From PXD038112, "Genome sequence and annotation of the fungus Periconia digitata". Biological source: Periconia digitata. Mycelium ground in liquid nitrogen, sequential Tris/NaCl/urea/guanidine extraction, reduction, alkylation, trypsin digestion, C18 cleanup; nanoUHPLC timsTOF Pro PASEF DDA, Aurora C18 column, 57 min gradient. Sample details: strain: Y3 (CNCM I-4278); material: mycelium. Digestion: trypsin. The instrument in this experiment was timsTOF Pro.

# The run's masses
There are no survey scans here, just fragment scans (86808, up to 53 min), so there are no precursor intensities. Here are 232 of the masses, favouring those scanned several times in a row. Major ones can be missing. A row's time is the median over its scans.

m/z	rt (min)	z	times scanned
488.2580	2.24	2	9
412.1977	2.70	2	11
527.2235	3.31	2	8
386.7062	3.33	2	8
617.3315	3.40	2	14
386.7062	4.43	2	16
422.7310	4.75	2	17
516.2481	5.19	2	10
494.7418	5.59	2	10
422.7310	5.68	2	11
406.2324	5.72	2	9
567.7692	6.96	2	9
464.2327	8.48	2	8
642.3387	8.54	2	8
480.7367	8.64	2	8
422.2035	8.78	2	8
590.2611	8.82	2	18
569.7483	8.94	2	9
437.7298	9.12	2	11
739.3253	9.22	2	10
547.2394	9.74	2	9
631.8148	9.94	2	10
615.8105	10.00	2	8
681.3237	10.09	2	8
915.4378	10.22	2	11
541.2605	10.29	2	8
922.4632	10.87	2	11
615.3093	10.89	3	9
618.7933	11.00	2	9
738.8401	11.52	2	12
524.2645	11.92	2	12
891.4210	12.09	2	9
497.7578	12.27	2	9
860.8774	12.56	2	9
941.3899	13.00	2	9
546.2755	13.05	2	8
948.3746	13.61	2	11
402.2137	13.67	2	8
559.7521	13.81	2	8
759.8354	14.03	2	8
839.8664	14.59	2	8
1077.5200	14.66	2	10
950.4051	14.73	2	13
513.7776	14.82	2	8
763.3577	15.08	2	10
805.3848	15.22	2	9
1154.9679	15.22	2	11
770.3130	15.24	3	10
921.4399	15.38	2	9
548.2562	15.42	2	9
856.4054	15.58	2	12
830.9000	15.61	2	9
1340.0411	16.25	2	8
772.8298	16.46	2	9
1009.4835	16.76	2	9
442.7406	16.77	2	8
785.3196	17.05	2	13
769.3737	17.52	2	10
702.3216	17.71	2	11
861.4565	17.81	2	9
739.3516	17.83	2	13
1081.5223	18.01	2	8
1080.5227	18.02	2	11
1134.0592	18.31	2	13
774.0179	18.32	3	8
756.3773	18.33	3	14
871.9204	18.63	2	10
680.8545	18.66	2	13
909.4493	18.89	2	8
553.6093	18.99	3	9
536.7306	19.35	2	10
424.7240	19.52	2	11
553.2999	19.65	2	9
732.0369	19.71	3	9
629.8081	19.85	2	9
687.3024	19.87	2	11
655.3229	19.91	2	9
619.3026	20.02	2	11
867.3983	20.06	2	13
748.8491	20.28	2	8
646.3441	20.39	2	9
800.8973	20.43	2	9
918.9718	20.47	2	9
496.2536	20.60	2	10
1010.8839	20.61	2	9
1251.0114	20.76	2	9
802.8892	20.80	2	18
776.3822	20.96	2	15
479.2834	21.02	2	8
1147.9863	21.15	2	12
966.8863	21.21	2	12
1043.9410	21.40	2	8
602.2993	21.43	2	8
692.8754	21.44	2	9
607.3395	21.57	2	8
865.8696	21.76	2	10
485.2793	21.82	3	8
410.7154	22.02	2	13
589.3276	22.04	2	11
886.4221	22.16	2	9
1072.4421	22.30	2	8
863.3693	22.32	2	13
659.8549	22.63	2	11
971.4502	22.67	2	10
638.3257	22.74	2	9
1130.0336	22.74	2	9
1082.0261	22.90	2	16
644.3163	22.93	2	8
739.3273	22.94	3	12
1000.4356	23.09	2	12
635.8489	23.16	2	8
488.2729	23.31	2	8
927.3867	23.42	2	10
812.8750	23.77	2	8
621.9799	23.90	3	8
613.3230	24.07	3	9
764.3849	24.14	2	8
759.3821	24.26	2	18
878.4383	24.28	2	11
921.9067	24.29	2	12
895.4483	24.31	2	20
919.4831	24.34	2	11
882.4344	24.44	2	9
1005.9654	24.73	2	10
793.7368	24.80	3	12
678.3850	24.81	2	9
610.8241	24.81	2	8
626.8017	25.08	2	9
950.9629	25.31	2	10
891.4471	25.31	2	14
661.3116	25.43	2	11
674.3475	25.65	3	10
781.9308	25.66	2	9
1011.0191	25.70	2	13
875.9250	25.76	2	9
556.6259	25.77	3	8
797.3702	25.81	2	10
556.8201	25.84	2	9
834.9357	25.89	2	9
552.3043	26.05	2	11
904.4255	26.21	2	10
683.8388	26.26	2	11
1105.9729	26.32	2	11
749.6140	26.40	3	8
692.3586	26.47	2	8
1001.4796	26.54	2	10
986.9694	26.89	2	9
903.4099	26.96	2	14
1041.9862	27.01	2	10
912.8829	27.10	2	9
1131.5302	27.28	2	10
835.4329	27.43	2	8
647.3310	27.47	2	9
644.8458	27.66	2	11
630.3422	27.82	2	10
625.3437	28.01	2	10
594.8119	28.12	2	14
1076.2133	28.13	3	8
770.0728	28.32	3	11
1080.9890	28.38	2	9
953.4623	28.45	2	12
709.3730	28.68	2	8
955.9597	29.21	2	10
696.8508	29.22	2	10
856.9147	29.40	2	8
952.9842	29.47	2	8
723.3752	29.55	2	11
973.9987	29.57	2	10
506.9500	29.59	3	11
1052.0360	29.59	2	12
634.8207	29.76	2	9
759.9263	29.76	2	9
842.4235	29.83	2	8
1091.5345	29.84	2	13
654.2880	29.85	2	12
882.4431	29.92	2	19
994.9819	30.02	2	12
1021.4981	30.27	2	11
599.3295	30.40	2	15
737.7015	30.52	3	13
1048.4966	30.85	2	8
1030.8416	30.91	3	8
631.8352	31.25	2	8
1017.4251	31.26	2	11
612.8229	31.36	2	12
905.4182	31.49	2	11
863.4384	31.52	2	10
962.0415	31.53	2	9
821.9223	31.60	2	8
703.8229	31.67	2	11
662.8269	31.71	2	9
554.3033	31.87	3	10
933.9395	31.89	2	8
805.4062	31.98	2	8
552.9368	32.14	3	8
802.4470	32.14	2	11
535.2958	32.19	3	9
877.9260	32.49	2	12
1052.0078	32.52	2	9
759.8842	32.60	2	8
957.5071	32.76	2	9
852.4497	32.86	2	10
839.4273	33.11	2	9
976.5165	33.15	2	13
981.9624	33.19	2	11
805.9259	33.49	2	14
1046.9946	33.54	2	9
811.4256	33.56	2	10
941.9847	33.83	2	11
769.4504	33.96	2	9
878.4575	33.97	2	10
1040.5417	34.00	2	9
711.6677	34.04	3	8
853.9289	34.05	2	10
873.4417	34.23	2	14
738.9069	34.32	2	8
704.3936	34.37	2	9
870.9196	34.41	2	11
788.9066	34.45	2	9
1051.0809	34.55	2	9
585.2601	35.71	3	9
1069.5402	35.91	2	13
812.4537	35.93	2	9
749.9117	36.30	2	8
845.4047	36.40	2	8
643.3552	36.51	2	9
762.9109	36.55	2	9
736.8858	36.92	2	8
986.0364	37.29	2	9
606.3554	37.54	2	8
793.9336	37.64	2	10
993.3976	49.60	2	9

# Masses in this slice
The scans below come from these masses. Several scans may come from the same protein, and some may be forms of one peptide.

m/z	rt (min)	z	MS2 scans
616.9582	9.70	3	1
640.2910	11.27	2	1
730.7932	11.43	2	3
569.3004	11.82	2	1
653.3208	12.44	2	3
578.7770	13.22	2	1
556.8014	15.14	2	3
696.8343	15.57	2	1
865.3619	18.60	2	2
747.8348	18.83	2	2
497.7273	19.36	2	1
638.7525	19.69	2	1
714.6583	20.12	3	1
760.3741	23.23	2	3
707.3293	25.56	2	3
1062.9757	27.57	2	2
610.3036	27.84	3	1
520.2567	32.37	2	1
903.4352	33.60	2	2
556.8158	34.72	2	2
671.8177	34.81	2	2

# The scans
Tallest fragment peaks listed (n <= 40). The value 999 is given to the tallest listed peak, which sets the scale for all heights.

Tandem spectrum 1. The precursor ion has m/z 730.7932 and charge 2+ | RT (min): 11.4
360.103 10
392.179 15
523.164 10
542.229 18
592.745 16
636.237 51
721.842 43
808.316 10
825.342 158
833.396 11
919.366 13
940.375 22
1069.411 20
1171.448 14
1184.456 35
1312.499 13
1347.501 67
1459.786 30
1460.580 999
Sequence: LYDEDPADHDDR (secure, 99%)
Source protein: C2 domain-containing protein (PDIGIT_LOCUS14959, A0A9W4UUL3)
Explained peaks:
- precursor, 1460.580
- y_7, 825.342
- y_11, 1347.501
- y_8, 940.375
- y_9, 1069.411
- y_4, 542.229
- b_3, 392.179
- b_10, 1171.448
- b_8, 919.366
- y_7-NH3, 808.316
- int. DED, 360.103
- int. YDED, 523.164

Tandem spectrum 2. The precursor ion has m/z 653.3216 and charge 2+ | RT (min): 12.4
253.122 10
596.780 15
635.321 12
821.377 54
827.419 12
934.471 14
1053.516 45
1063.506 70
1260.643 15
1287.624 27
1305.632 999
Sequence: LEELGERPEPH (secure, 99%)
Source protein: C2 domain-containing protein (PDIGIT_LOCUS14959, A0A9W4UUL3)
Explained peaks:
- precursor, 1305.632
- y_9, 1063.506
- y_7, 821.377
- b_9, 1053.516
- y_10 2+, 596.780
- y_8, 934.471
- y_5, 635.321
- b_7, 827.419

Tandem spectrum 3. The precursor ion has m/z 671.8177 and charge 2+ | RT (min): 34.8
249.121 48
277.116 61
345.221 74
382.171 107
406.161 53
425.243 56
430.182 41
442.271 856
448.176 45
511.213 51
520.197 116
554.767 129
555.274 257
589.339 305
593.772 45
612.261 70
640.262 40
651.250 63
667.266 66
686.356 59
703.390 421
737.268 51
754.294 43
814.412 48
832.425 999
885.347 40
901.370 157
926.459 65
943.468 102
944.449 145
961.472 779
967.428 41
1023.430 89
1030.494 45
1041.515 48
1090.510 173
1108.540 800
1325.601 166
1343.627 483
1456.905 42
Sequence: SFFEENFPGLR (secure, 99%)
Source protein: C2 domain-containing protein (PDIGIT_LOCUS14959, A0A9W4UUL3)
Explained peaks:
- y_7, 832.425
- y_4, 442.271
- y_9, 1108.540
- y_8, 961.472
- y_6, 703.390
- y_5, 589.339
- y_9-H2O, 1090.510
- b_7, 901.370
- y_8-NH3, 944.449
- y_9 2+, 554.767
- int. FEEN, 520.197
- b_3, 382.171
- y_8-H2O, 943.468
- y_3, 345.221
- a_5, 612.261
- int. FE, 277.116
- y_6-NH3, 686.356
- y_4-NH3, 425.243
- b_4, 511.213
- b_6-NH3, 737.268
- y_7-H2O, 814.412
- int. FE-CO, 249.121
- b_6, 754.294
- b_5, 640.262

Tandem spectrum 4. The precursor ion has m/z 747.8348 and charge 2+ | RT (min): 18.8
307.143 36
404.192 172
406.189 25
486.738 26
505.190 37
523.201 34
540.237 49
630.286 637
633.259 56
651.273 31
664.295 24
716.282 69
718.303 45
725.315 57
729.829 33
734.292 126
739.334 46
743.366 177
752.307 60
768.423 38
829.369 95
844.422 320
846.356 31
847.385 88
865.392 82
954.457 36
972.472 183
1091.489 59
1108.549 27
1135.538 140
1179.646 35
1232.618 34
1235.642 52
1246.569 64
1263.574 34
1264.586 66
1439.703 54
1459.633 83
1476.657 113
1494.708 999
Sequence: ETEYQTLPEPC(+57.02)K (secure, 99%)
Source protein: C2 domain-containing protein (PDIGIT_LOCUS14959, A0A9W4UUL3)
Explained peaks:
- y_5, 630.286
- y_7, 844.422
- y_8, 972.472
- y_6, 743.366
- y_3, 404.192
- y_9, 1135.538
- b_6-H2O, 734.292
- b_7-H2O, 847.385
- b_7, 865.392
- y_10, 1264.586
- y_10-H2O, 1246.569
- b_6, 752.307
- b_9, 1091.489
- b_5-H2O, 633.259
- precursor-NH3 2+, 739.334
- b_4-H2O, 505.190
- y_8-H2O, 954.457
- y_2, 307.143
- b_4, 523.201
- b_5, 651.273
- y_8 2+, 486.738

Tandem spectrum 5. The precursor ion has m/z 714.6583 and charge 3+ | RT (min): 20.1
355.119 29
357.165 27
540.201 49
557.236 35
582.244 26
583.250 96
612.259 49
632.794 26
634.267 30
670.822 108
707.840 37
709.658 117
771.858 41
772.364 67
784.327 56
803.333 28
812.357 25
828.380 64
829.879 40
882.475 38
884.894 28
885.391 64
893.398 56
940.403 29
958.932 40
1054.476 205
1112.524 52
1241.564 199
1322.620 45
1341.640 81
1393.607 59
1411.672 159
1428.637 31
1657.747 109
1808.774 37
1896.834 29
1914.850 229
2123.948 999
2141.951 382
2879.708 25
Sequence: QVEQDMAVEDDGSHVANIGK (probable, 90%)
Source protein: F-actin-capping protein subunit beta (PDIGIT_LOCUS1971, A0A9W4U3W8)
Explained peaks:
- precursor, 2141.951
- y_18, 1914.850
- y_12, 1241.564
- y_14, 1411.672
- y_16, 1657.747
- y_13 2+, 670.822
- y_15 2+ 13C, 772.364
- b_7-H2O, 784.327
- y_17 2+, 893.398
- y_11, 1112.524
- y_13-H2O, 1322.620
- y_15 2+, 771.858
- y_9, 882.475
- y_18-H2O, 1896.834
- y_17-NH3 2+, 884.894
- b_5-H2O, 582.244

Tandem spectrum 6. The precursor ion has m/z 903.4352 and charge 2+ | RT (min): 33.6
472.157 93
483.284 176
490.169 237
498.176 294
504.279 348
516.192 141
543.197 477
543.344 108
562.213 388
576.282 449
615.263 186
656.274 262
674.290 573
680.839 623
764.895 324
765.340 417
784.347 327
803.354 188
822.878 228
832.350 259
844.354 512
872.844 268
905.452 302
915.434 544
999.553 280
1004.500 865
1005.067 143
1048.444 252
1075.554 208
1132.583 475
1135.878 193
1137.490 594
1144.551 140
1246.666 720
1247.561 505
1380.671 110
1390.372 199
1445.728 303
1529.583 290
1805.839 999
Sequence: GTDSEALGALDLSGNMVR (probable, 90%)
Source protein: F-actin-capping protein subunit beta (PDIGIT_LOCUS1971, A0A9W4U3W8)
Explained peaks:
- precursor, 1805.839
- y_9, 1004.500
- b_7, 674.290
- b_10, 915.434
- b_6-H2O, 543.197
- y_11, 1132.583
- y_5, 576.282
- b_9-H2O, 784.347
- y_14, 1445.728
- b_7-H2O, 656.274
- b_5, 490.169
- y_10, 1075.554
- b_5-H2O, 472.157

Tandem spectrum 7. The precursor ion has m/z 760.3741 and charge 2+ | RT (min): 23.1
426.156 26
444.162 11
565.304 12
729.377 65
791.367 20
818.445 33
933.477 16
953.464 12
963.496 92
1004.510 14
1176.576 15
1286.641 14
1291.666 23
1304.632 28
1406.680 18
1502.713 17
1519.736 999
Sequence: (+42.01)-ADQSLPHPEQLSR (probable, 90%)
Source protein: C2 domain-containing protein (PDIGIT_LOCUS14959, A0A9W4UUL3)
Explained peaks:
- precursor, 1519.736
- y_8, 963.496
- y_6, 729.377
- b_4-H2O, 426.156
- y_11, 1291.666
- b_7, 791.367
- y_12, 1406.680
- b_4, 444.162

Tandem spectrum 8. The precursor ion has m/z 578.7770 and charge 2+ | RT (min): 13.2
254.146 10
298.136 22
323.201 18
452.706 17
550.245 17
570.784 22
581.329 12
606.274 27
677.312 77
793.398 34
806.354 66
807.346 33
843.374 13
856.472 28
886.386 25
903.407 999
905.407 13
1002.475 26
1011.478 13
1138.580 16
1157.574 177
Sequence: GPVPEAMYHR (secure, 99%)
Source protein: C2 domain-containing protein (PDIGIT_LOCUS14959, A0A9W4UUL3)
Explained peaks:
- y_7, 903.407
- y_5, 677.312
- y_6, 806.354
- y_4, 606.274
- y_8, 1002.475
- y_7-NH3, 886.386
- int. PEA, 298.136
- b_3, 254.146

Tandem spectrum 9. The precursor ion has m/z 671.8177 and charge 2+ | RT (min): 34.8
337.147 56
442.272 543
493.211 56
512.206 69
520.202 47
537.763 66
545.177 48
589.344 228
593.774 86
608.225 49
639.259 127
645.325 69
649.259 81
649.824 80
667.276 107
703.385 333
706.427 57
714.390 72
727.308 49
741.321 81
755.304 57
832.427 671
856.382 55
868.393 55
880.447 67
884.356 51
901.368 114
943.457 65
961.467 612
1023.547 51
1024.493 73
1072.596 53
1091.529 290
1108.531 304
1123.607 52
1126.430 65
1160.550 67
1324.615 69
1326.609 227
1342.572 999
Same precursor as scan 3 and at about the same time. Shared peaks include that scan's b_7, y_4, y_5, y_6, y_7, y_8 and y_9.
Sequence: SFFEENFPGLR (secure, 99%)
Source protein: C2 domain-containing protein (PDIGIT_LOCUS14959, A0A9W4UUL3)
Explained peaks:
- y_7, 832.427
- y_8, 961.467
- y_4, 442.272
- y_6, 703.385
- y_9, 1108.531
- y_5, 589.344
- b_7, 901.368
- y_8-H2O, 943.457
- b_4-H2O, 493.211
- int. FEEN, 520.202

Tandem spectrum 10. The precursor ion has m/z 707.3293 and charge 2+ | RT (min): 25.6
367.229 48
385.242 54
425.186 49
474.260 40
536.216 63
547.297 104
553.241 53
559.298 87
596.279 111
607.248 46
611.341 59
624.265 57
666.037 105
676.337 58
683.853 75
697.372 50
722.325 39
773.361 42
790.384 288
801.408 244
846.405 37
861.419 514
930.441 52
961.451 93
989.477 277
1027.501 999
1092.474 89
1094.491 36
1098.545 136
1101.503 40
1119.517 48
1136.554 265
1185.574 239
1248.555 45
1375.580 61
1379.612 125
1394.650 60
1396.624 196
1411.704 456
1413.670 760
Sequence: YNFQANEMQLR (secure, 99%)
Source protein: C2 domain-containing protein (PDIGIT_LOCUS14959, A0A9W4UUL3)
Explained peaks:
- y_7, 861.419
- y_6, 790.384
- y_8, 989.477
- y_9, 1136.554
- a_5, 596.279
- y_4, 547.297
- b_4-NH3, 536.216
- y_5, 676.337
- b_5, 624.265
- b_4, 553.241
- b_3, 425.186
- y_9-NH3, 1119.517
- b_5-NH3, 607.248
- y_6-NH3, 773.361

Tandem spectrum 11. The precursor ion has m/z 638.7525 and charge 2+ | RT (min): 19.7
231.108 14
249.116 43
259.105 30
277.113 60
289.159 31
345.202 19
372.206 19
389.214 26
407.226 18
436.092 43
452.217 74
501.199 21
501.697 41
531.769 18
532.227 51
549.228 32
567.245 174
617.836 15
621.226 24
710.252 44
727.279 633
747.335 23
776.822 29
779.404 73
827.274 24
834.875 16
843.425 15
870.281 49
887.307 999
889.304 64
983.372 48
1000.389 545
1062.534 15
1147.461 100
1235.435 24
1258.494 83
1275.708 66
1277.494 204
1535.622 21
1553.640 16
Sequence: EFLC(+57.02)C(+57.02)DYNR (secure, 99%)
Source protein: F-actin-capping protein subunit beta (PDIGIT_LOCUS1971, A0A9W4U3W8)
Explained peaks:
- y_6, 887.307
- y_5, 727.279
- y_7, 1000.389
- y_4, 567.245
- y_8, 1147.461
- y_3, 452.217
- b_2, 277.113
- b_4-H2O, 532.227
- y_6-NH3, 870.281
- y_7-NH3, 983.372
- b_5, 710.252
- a_2, 249.116
- int. C(+57.02)C(+57.02)D, 436.092
- y_4-H2O, 549.228
- y_2, 289.159
- b_2-H2O, 259.105

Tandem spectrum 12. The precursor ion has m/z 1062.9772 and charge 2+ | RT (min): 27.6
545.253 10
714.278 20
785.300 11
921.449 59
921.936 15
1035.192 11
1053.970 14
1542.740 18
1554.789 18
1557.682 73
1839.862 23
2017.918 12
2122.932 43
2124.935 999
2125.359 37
Sequence: (-17.03)-QVEQDMAVEDDGSHVANIGK (uncertain, 60%)
Source protein: F-actin-capping protein subunit beta (PDIGIT_LOCUS1971, A0A9W4U3W8), if the peptide is right
Explained peaks:
- b_6, 714.278
- y_15, 1542.740
- precursor-H2O 2+, 1053.970
- b_7, 785.300

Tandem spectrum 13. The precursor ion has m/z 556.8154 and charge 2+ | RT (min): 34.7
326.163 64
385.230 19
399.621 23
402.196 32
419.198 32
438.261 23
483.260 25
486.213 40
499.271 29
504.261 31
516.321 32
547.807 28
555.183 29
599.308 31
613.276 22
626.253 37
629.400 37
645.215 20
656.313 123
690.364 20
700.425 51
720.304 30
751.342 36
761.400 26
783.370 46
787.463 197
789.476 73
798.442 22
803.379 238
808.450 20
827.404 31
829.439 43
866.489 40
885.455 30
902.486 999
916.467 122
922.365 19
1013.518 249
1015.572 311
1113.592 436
Sequence: PIDSALDLLR (secure, 99%)
Source protein: F-actin-capping protein subunit beta (PDIGIT_LOCUS1971, A0A9W4U3W8)
Explained peaks:
- y_8, 902.486
- y_9, 1015.572
- y_7, 787.463
- b_3, 326.163
- y_6, 700.425
- y_5, 629.400
- y_4, 516.321
- y_8-NH3, 885.455
- precursor-H2O 2+, 547.807
- y_7-H2O 2+, 385.230

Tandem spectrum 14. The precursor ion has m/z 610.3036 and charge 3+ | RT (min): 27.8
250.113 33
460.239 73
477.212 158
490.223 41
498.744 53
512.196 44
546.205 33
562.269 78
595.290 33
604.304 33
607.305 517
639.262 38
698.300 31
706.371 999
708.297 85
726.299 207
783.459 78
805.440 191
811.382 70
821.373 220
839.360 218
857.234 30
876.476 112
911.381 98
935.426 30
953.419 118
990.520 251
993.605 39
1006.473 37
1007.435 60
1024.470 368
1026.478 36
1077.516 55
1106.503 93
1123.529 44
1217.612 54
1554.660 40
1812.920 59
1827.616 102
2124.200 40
Sequence: LDGHTDSINAVVFSEPK (secure, 99%)
Source protein: Ribosome biogenesis protein Sqt1 (PDIGIT_LOCUS2908, A0A9W4U6T2)
Explained peaks:
- y_6, 706.371
- y_5, 607.305
- b_10, 1024.470
- y_9, 990.520
- b_8-H2O, 821.373
- b_7, 726.299
- y_7, 805.440
- b_9 2+, 477.212
- b_9, 953.419
- y_8, 876.476
- b_11-NH3, 1106.503
- b_7-H2O, 708.297
- b_11 2+, 562.269
- y_4, 460.239
- b_10-NH3, 1007.435
- b_11, 1123.529
- b_6, 639.262
- precursor-H2O 3+, 604.304

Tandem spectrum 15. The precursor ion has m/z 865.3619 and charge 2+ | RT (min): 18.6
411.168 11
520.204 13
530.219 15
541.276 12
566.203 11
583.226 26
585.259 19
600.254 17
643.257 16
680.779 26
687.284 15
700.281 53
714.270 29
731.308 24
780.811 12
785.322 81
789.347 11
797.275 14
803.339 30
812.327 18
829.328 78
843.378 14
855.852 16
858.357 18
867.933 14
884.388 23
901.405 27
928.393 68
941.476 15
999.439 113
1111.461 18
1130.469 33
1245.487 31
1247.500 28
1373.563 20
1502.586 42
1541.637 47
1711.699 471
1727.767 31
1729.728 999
Compared with scan 5, this peptide measures about 412.24 Da lighter. Moved by the same mass, divided by the ion's charge: scan 5's y_11 to 700.281 (y_7 here), y_12 to 829.328 (y_8 here), y_14 to 999.439 (y_10 here), y_16 to 1245.487 (y_12 here), y_17 2+ to 687.284 (y_13 2+ here).
Sequence: QVEQDMAVEDDGSHVA (secure, 99%)
Source protein: F-actin-capping protein subunit beta (PDIGIT_LOCUS1971, A0A9W4U3W8)
Explained peaks:
- precursor, 1729.728
- y_10, 999.439
- b_7-NH3, 785.322
- y_8, 829.328
- y_9, 928.393
- y_7, 700.281
- b_14, 1541.637
- y_14, 1502.586
- y_11, 1130.469
- y_12, 1245.487
- b_6-NH3, 714.270
- b_8, 901.405
- b_5-NH3, 583.226
- b_6, 731.308
- b_8-NH3, 884.388
- y_13, 1373.563
- y_6, 585.259
- b_15-NH3 2+, 812.327
- b_5, 600.254
- y_13 2+, 687.284

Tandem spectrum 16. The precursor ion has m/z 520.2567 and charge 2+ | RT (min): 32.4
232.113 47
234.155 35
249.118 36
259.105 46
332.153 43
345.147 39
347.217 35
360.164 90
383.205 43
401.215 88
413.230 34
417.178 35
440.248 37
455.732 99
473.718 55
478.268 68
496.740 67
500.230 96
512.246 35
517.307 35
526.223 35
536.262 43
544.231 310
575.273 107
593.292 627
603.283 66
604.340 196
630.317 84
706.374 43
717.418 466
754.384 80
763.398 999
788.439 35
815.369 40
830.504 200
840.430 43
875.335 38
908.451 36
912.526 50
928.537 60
Sequence: EFGIDMLSK (secure, 98%)
Source protein: C2 domain-containing protein (PDIGIT_LOCUS14959, A0A9W4UUL3)
Explained peaks:
- y_7, 763.398
- y_5, 593.292
- b_5-H2O, 544.231
- y_5-H2O, 575.273
- y_8 2+, 455.732
- y_4, 478.268
- b_2-H2O, 259.105
- y_6, 706.374
- a_2, 249.118
- int. GIDM, 417.178
Likely also present: LPILSSLAAR, 2+, precursor 520.82. Ions: y_5 517.307, y_6 604.340, y_7 717.418, y_8 830.504

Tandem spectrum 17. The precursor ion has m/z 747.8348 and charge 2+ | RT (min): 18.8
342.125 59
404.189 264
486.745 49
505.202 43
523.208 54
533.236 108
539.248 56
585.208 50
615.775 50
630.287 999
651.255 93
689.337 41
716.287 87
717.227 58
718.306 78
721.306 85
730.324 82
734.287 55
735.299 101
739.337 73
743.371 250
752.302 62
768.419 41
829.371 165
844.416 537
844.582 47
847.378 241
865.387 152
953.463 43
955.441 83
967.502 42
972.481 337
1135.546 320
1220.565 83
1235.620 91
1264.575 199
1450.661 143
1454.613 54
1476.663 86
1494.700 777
The same precursor as scan 4 and at about the same time. The peaks in common include that scan's y_3, y_5, y_6, y_7, y_8, y_8 2+, y_9 and y_10.
Sequence: ETEYQTLPEPC(+57.02)K (secure, 99%)
Source protein: C2 domain-containing protein (PDIGIT_LOCUS14959, A0A9W4UUL3)
Explained peaks:
- y_5, 630.287
- y_7, 844.416
- y_8, 972.481
- y_9, 1135.546
- y_3, 404.189
- y_6, 743.371
- b_7-H2O, 847.378
- y_10, 1264.575
- b_7, 865.387
- y_4, 533.236
- b_5, 651.255
- y_8-NH3, 955.441
- precursor-NH3 2+, 739.337
- b_6, 752.302
- b_3-H2O, 342.125
- b_6-H2O, 734.287
- b_4, 523.208
- y_8 2+, 486.745

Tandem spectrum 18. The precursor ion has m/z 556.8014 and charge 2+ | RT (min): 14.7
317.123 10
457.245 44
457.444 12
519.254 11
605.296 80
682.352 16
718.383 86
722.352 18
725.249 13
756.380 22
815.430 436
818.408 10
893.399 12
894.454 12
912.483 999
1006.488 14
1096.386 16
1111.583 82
Sequence: SIPPLSQTNR (probable, 90%)
Source protein: F-actin-capping protein subunit beta (PDIGIT_LOCUS1971, A0A9W4U3W8)
Explained peaks:
- y_8, 912.483
- y_7, 815.430
- y_6, 718.383
- y_5, 605.296

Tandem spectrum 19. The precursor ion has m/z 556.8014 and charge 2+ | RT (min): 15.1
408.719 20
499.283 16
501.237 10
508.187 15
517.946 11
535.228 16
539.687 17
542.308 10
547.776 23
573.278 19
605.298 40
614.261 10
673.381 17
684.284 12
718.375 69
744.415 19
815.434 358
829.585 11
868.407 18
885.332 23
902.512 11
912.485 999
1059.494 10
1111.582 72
The same precursor as scan 18 and at about the same time. Recurring here: that scan's y_5, y_6, y_7 and y_8.
Sequence: SIPPLSQTNR (probable, 90%)
Source protein: F-actin-capping protein subunit beta (PDIGIT_LOCUS1971, A0A9W4U3W8)
Explained peaks:
- y_8, 912.485
- y_7, 815.434
- y_6, 718.375
- y_5, 605.298
- y_4-NH3, 501.237

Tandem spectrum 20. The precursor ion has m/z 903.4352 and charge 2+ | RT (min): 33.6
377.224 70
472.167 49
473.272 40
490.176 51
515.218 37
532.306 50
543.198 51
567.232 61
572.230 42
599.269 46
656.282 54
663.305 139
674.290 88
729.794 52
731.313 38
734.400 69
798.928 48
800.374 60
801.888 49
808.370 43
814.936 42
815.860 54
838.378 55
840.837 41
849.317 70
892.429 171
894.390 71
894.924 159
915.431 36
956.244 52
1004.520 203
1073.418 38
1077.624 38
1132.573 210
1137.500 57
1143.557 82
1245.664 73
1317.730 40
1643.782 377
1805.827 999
The same precursor as scan 6 and at about the same time. The peaks in common include that scan's b_5, b_7, b_10, y_9 and y_11.
Sequence: GTDSEALGALDLSGNMVR (probable, 90%)
Source protein: F-actin-capping protein subunit beta (PDIGIT_LOCUS1971, A0A9W4U3W8)
Explained peaks:
- y_11, 1132.573
- y_9, 1004.520
- precursor-NH3 2+, 894.924
- b_7, 674.290
- b_12, 1143.557
- y_12, 1245.664
- b_7-H2O, 656.282
- b_5, 490.176
- b_6-H2O, 543.198
- b_5-H2O, 472.167
- b_8, 731.313
- b_10, 915.431

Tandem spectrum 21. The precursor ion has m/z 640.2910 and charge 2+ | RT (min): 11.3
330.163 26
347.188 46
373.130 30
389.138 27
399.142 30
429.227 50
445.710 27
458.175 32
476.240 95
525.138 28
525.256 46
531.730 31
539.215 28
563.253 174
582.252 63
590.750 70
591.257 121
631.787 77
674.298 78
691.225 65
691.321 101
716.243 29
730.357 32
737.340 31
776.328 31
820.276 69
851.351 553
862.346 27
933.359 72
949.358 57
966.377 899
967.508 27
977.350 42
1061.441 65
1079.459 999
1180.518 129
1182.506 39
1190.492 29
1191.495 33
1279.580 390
Sequence: VTLDC(+57.02)QSEAEK (secure, 99%)
Source protein: C2 domain-containing protein (PDIGIT_LOCUS14959, A0A9W4UUL3)
Explained peaks:
- y_9, 1079.459
- y_8, 966.377
- y_7, 851.351
- precursor, 1279.580
- y_5, 563.253
- y_10, 1180.518
- y_6, 691.321
- y_4, 476.240
- y_6-NH3, 674.298
- precursor-NH3 2+, 631.787
- y_10 2+, 590.750
- y_9-H2O, 1061.441
- y_10-NH3 2+, 582.252
- y_8-NH3, 949.358
- b_4, 429.227
- y_3, 347.188
- y_9-NH3 2+, 531.730
- y_3-NH3, 330.163

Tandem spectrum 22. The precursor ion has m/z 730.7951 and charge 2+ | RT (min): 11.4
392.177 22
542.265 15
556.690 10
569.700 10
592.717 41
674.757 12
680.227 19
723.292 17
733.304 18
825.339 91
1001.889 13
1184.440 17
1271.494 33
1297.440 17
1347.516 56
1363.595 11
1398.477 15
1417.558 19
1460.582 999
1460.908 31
Same precursor as scan 1 and at about the same time. Shared peaks include scan 1's b_3, y_7 and y_11.
Sequence: LYDEDPADHDDR (probable, 90%)
Source protein: C2 domain-containing protein (PDIGIT_LOCUS14959, A0A9W4UUL3)
Explained peaks:
- precursor, 1460.582
- y_7, 825.339
- y_11, 1347.516
- y_10 2+, 592.717
- b_3, 392.177
- b_6, 733.304
- y_10, 1184.440

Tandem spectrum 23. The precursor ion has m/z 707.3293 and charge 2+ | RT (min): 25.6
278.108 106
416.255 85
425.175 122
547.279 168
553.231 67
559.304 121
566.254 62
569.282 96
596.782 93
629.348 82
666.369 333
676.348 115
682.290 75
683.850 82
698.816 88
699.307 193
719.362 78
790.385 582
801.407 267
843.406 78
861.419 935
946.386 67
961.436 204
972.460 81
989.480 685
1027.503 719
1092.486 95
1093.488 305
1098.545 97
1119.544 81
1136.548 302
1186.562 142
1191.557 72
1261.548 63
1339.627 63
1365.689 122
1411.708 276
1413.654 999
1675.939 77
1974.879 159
Same precursor as scan 10 and at about the same time. The peaks in common include scan 10's b_3, b_4, y_5, y_6, y_7, y_8 and y_9.
Sequence: YNFQANEMQLR (secure, 99%)
Source protein: C2 domain-containing protein (PDIGIT_LOCUS14959, A0A9W4UUL3)
Explained peaks:
- precursor, 1413.654
- y_7, 861.419
- y_8, 989.480
- y_6, 790.385
- y_9, 1136.548
- b_3, 425.175
- y_5, 676.348
- b_2, 278.108
- precursor-NH3 2+, 698.816
- y_3, 416.255
- y_8-NH3, 972.460
- y_9-NH3, 1119.544
- y_7-H2O, 843.406
- b_4, 553.231

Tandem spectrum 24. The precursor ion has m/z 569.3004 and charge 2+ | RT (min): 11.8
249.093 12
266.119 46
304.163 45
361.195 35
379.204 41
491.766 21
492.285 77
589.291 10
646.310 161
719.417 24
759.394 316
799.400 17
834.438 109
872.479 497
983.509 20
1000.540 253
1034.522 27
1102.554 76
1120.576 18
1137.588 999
Sequence: HQIIGAVDER (secure, 99%)
Source protein: C2 domain-containing protein (PDIGIT_LOCUS14959, A0A9W4UUL3)
Explained peaks:
- precursor, 1137.588
- y_8, 872.479
- y_7, 759.394
- y_9, 1000.540
- y_6, 646.310
- b_8, 834.438
- b_4, 492.285
- b_2, 266.119
- y_2, 304.163
- b_3, 379.204
- b_3-H2O, 361.195
- b_7, 719.417
- y_9-H2O 2+, 491.766
- y_9-NH3, 983.509
- b_2-NH3, 249.093
- y_5, 589.291

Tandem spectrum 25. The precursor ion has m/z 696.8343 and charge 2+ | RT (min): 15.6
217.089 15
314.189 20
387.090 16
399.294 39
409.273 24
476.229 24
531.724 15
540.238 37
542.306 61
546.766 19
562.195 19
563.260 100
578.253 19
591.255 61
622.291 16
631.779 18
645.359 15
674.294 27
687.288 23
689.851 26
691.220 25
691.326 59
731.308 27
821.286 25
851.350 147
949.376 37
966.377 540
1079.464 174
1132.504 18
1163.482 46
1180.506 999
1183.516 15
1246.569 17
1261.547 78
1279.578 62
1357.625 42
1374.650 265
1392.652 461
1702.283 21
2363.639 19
Against scan 21, this peptide measures about 113.09 Da heavier. The peaks in common include scan 21's y_4, y_5, y_6, y_7, y_8, y_9 and y_10. Shifted by that mass: scan 21's b_4 to 542.306 (b_5 here).
Sequence: IVTLDC(+57.02)QSEAEK (secure, 99%)
Source protein: C2 domain-containing protein (PDIGIT_LOCUS14959, A0A9W4UUL3)
Explained peaks:
- y_10, 1180.506
- y_8, 966.377
- precursor, 1392.652
- y_9, 1079.464
- y_7, 851.350
- y_5, 563.260
- y_11-H2O, 1261.547
- y_11, 1279.578
- b_5, 542.306
- y_6, 691.326
- y_10-NH3, 1163.482
- y_9 2+, 540.238
- y_6-NH3, 674.294
- b_4-H2O, 409.273
- y_4, 476.229
- y_11-NH3 2+, 631.779
- b_11, 1246.569
- y_9-NH3 2+, 531.724

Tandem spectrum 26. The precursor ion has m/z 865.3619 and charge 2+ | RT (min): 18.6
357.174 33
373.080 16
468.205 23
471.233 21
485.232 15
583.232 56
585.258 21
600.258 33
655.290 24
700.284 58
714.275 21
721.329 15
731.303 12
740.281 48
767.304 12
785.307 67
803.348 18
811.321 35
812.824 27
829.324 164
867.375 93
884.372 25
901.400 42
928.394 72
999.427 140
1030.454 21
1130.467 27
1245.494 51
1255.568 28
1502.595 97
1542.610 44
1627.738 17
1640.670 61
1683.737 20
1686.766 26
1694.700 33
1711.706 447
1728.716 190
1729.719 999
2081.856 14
Same precursor as scan 15 and at about the same time. Recurring here: that scan's y_6, y_7, y_8, y_9, y_10, y_11, y_12 and y_14.
Sequence: QVEQDMAVEDDGSHVA (secure, 99%)
Source protein: F-actin-capping protein subunit beta (PDIGIT_LOCUS1971, A0A9W4U3W8)
Explained peaks:
- precursor, 1729.719
- y_8, 829.324
- y_10, 999.427
- y_14, 1502.595
- y_9, 928.394
- b_7-NH3, 785.307
- b_15, 1640.670
- y_7, 700.284
- b_5-NH3, 583.232
- y_12, 1245.494
- b_8, 901.400
- y_8-H2O, 811.321
- b_5, 600.258
- b_3, 357.174
- y_11, 1130.467
- b_8-NH3, 884.372
- b_4-NH3, 468.205
- b_6-NH3, 714.275
- y_6, 585.258
- b_4, 485.232
- b_6, 731.303

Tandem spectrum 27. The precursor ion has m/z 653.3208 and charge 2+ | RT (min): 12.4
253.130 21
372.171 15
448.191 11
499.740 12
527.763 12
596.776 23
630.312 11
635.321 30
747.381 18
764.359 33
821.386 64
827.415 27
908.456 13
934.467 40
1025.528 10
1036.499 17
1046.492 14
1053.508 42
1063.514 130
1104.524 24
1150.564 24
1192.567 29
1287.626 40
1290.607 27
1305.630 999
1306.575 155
Same precursor as scan 2 and at about the same time. The peaks in common include that scan's b_7, b_9, y_5, y_7, y_8, y_9 and y_10 2+.
Sequence: LEELGERPEPH (secure, 99%)
Source protein: C2 domain-containing protein (PDIGIT_LOCUS14959, A0A9W4UUL3)
Explained peaks:
- precursor, 1305.630
- y_9, 1063.514
- y_7, 821.386
- b_9, 1053.508
- y_8, 934.467
- y_6, 764.359
- y_5, 635.321
- y_10, 1192.567
- b_7, 827.415
- b_10, 1150.564
- y_10 2+, 596.776
- y_2, 253.130
- b_9-NH3, 1036.499
- b_3, 372.171
- y_9-NH3, 1046.492

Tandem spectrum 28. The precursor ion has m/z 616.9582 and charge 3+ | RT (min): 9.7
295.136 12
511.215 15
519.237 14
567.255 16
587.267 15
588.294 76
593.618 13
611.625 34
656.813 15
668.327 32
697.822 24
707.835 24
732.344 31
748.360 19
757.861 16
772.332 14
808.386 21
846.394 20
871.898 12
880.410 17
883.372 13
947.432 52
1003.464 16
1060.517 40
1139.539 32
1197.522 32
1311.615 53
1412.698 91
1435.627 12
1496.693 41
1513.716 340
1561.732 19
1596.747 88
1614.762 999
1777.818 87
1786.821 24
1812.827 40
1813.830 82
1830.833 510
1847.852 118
Sequence: AYTTTNHITNGSPNTEK (secure, 99%)
Source protein: MARVEL domain-containing protein (PDIGIT_LOCUS3383, A0A9W4U7N2)
Explained peaks:
- y_15, 1614.762
- y_14, 1513.716
- y_15-H2O, 1596.747
- y_16, 1777.818
- y_5, 588.294
- y_12, 1311.615
- y_9, 947.432
- y_14-NH3, 1496.693
- y_10, 1060.517
- y_7, 732.344
- y_13-H2O 2+, 697.822
- y_8, 846.394
- y_14-H2O 2+, 748.360
- y_16-H2O 2+, 880.410
- b_9, 1003.464
- b_7-NH3, 772.332

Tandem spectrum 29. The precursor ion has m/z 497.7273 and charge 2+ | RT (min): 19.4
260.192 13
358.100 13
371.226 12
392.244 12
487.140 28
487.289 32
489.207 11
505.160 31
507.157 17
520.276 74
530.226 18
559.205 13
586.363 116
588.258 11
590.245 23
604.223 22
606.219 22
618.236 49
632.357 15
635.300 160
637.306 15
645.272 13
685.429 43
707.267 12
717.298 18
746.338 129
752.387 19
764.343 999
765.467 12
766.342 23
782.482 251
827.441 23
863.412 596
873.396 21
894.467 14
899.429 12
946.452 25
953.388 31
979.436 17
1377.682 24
Sequence: MVEDMELK (secure, 99%)
Source protein: F-actin-capping protein subunit beta (PDIGIT_LOCUS1971, A0A9W4U3W8)
Explained peaks:
- y_6, 764.343
- y_7, 863.412
- y_5, 635.300
- y_6-H2O, 746.338
- y_4, 520.276
- b_5, 606.219
- y_2, 260.192
- y_3-H2O, 371.226

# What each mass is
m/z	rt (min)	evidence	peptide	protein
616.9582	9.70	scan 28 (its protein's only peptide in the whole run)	AYTTTNHITNGSPNTEK	MARVEL domain-containing protein (A0A9W4U7N2) (rests on one peptide)
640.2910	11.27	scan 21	VTLDC(+57.02)QSEAEK	C2 domain-containing protein (A0A9W4UUL3)
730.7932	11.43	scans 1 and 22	LYDEDPADHDDR	C2 domain-containing protein (A0A9W4UUL3)
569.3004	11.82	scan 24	HQIIGAVDER	C2 domain-containing protein (A0A9W4UUL3)
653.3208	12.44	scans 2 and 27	LEELGERPEPH	C2 domain-containing protein (A0A9W4UUL3)
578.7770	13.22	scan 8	GPVPEAMYHR	C2 domain-containing protein (A0A9W4UUL3)
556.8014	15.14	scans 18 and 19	SIPPLSQTNR	F-actin-capping protein subunit beta (A0A9W4U3W8)
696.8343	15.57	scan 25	IVTLDC(+57.02)QSEAEK	C2 domain-containing protein (A0A9W4UUL3)
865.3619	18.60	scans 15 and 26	QVEQDMAVEDDGSHVA	F-actin-capping protein subunit beta (A0A9W4U3W8)
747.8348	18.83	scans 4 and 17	ETEYQTLPEPC(+57.02)K	C2 domain-containing protein (A0A9W4UUL3)
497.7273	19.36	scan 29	MVEDMELK	F-actin-capping protein subunit beta (A0A9W4U3W8)
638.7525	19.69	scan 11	EFLC(+57.02)C(+57.02)DYNR	F-actin-capping protein subunit beta (A0A9W4U3W8)
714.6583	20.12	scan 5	QVEQDMAVEDDGSHVANIGK	F-actin-capping protein subunit beta (A0A9W4U3W8)
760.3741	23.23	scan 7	(+42.01)-ADQSLPHPEQLSR	C2 domain-containing protein (A0A9W4UUL3)
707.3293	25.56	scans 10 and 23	YNFQANEMQLR	C2 domain-containing protein (A0A9W4UUL3)
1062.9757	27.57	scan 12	(-17.03)-QVEQDMAVEDDGSHVANIGK (uncertain)	F-actin-capping protein subunit beta (A0A9W4U3W8), if the peptide is right
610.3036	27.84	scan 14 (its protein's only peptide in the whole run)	LDGHTDSINAVVFSEPK	Ribosome biogenesis protein Sqt1 (A0A9W4U6T2) (rests on one peptide)
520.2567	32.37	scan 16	EFGIDMLSK	C2 domain-containing protein (A0A9W4UUL3)
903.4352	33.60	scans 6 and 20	GTDSEALGALDLSGNMVR	F-actin-capping protein subunit beta (A0A9W4U3W8)
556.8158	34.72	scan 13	PIDSALDLLR	F-actin-capping protein subunit beta (A0A9W4U3W8)
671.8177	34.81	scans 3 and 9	SFFEENFPGLR	C2 domain-containing protein (A0A9W4UUL3)

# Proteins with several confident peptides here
- Scans 1, 2, 3, 4, 7, 8, 9, 10, 16, 17, 21, 22, 23, 24, 25 and 27: 11 peptides of C2 domain-containing protein (PDIGIT_LOCUS14959, A0A9W4UUL3). These scans cover residues 2-14, 152-163, 279-299, 338-349, 386-394, 477-499, 540-550 and 553-562 of its 614 residues.
- Scans 5, 6, 11, 13, 15, 18, 19, 20, 26 and 29: 7 peptides of F-actin-capping protein subunit beta (PDIGIT_LOCUS1971, A0A9W4U3W8). These scans cover residues 50-59, 103-111, 221-266 and 288-297 of its 311 residues. Scan 12 may belong here too.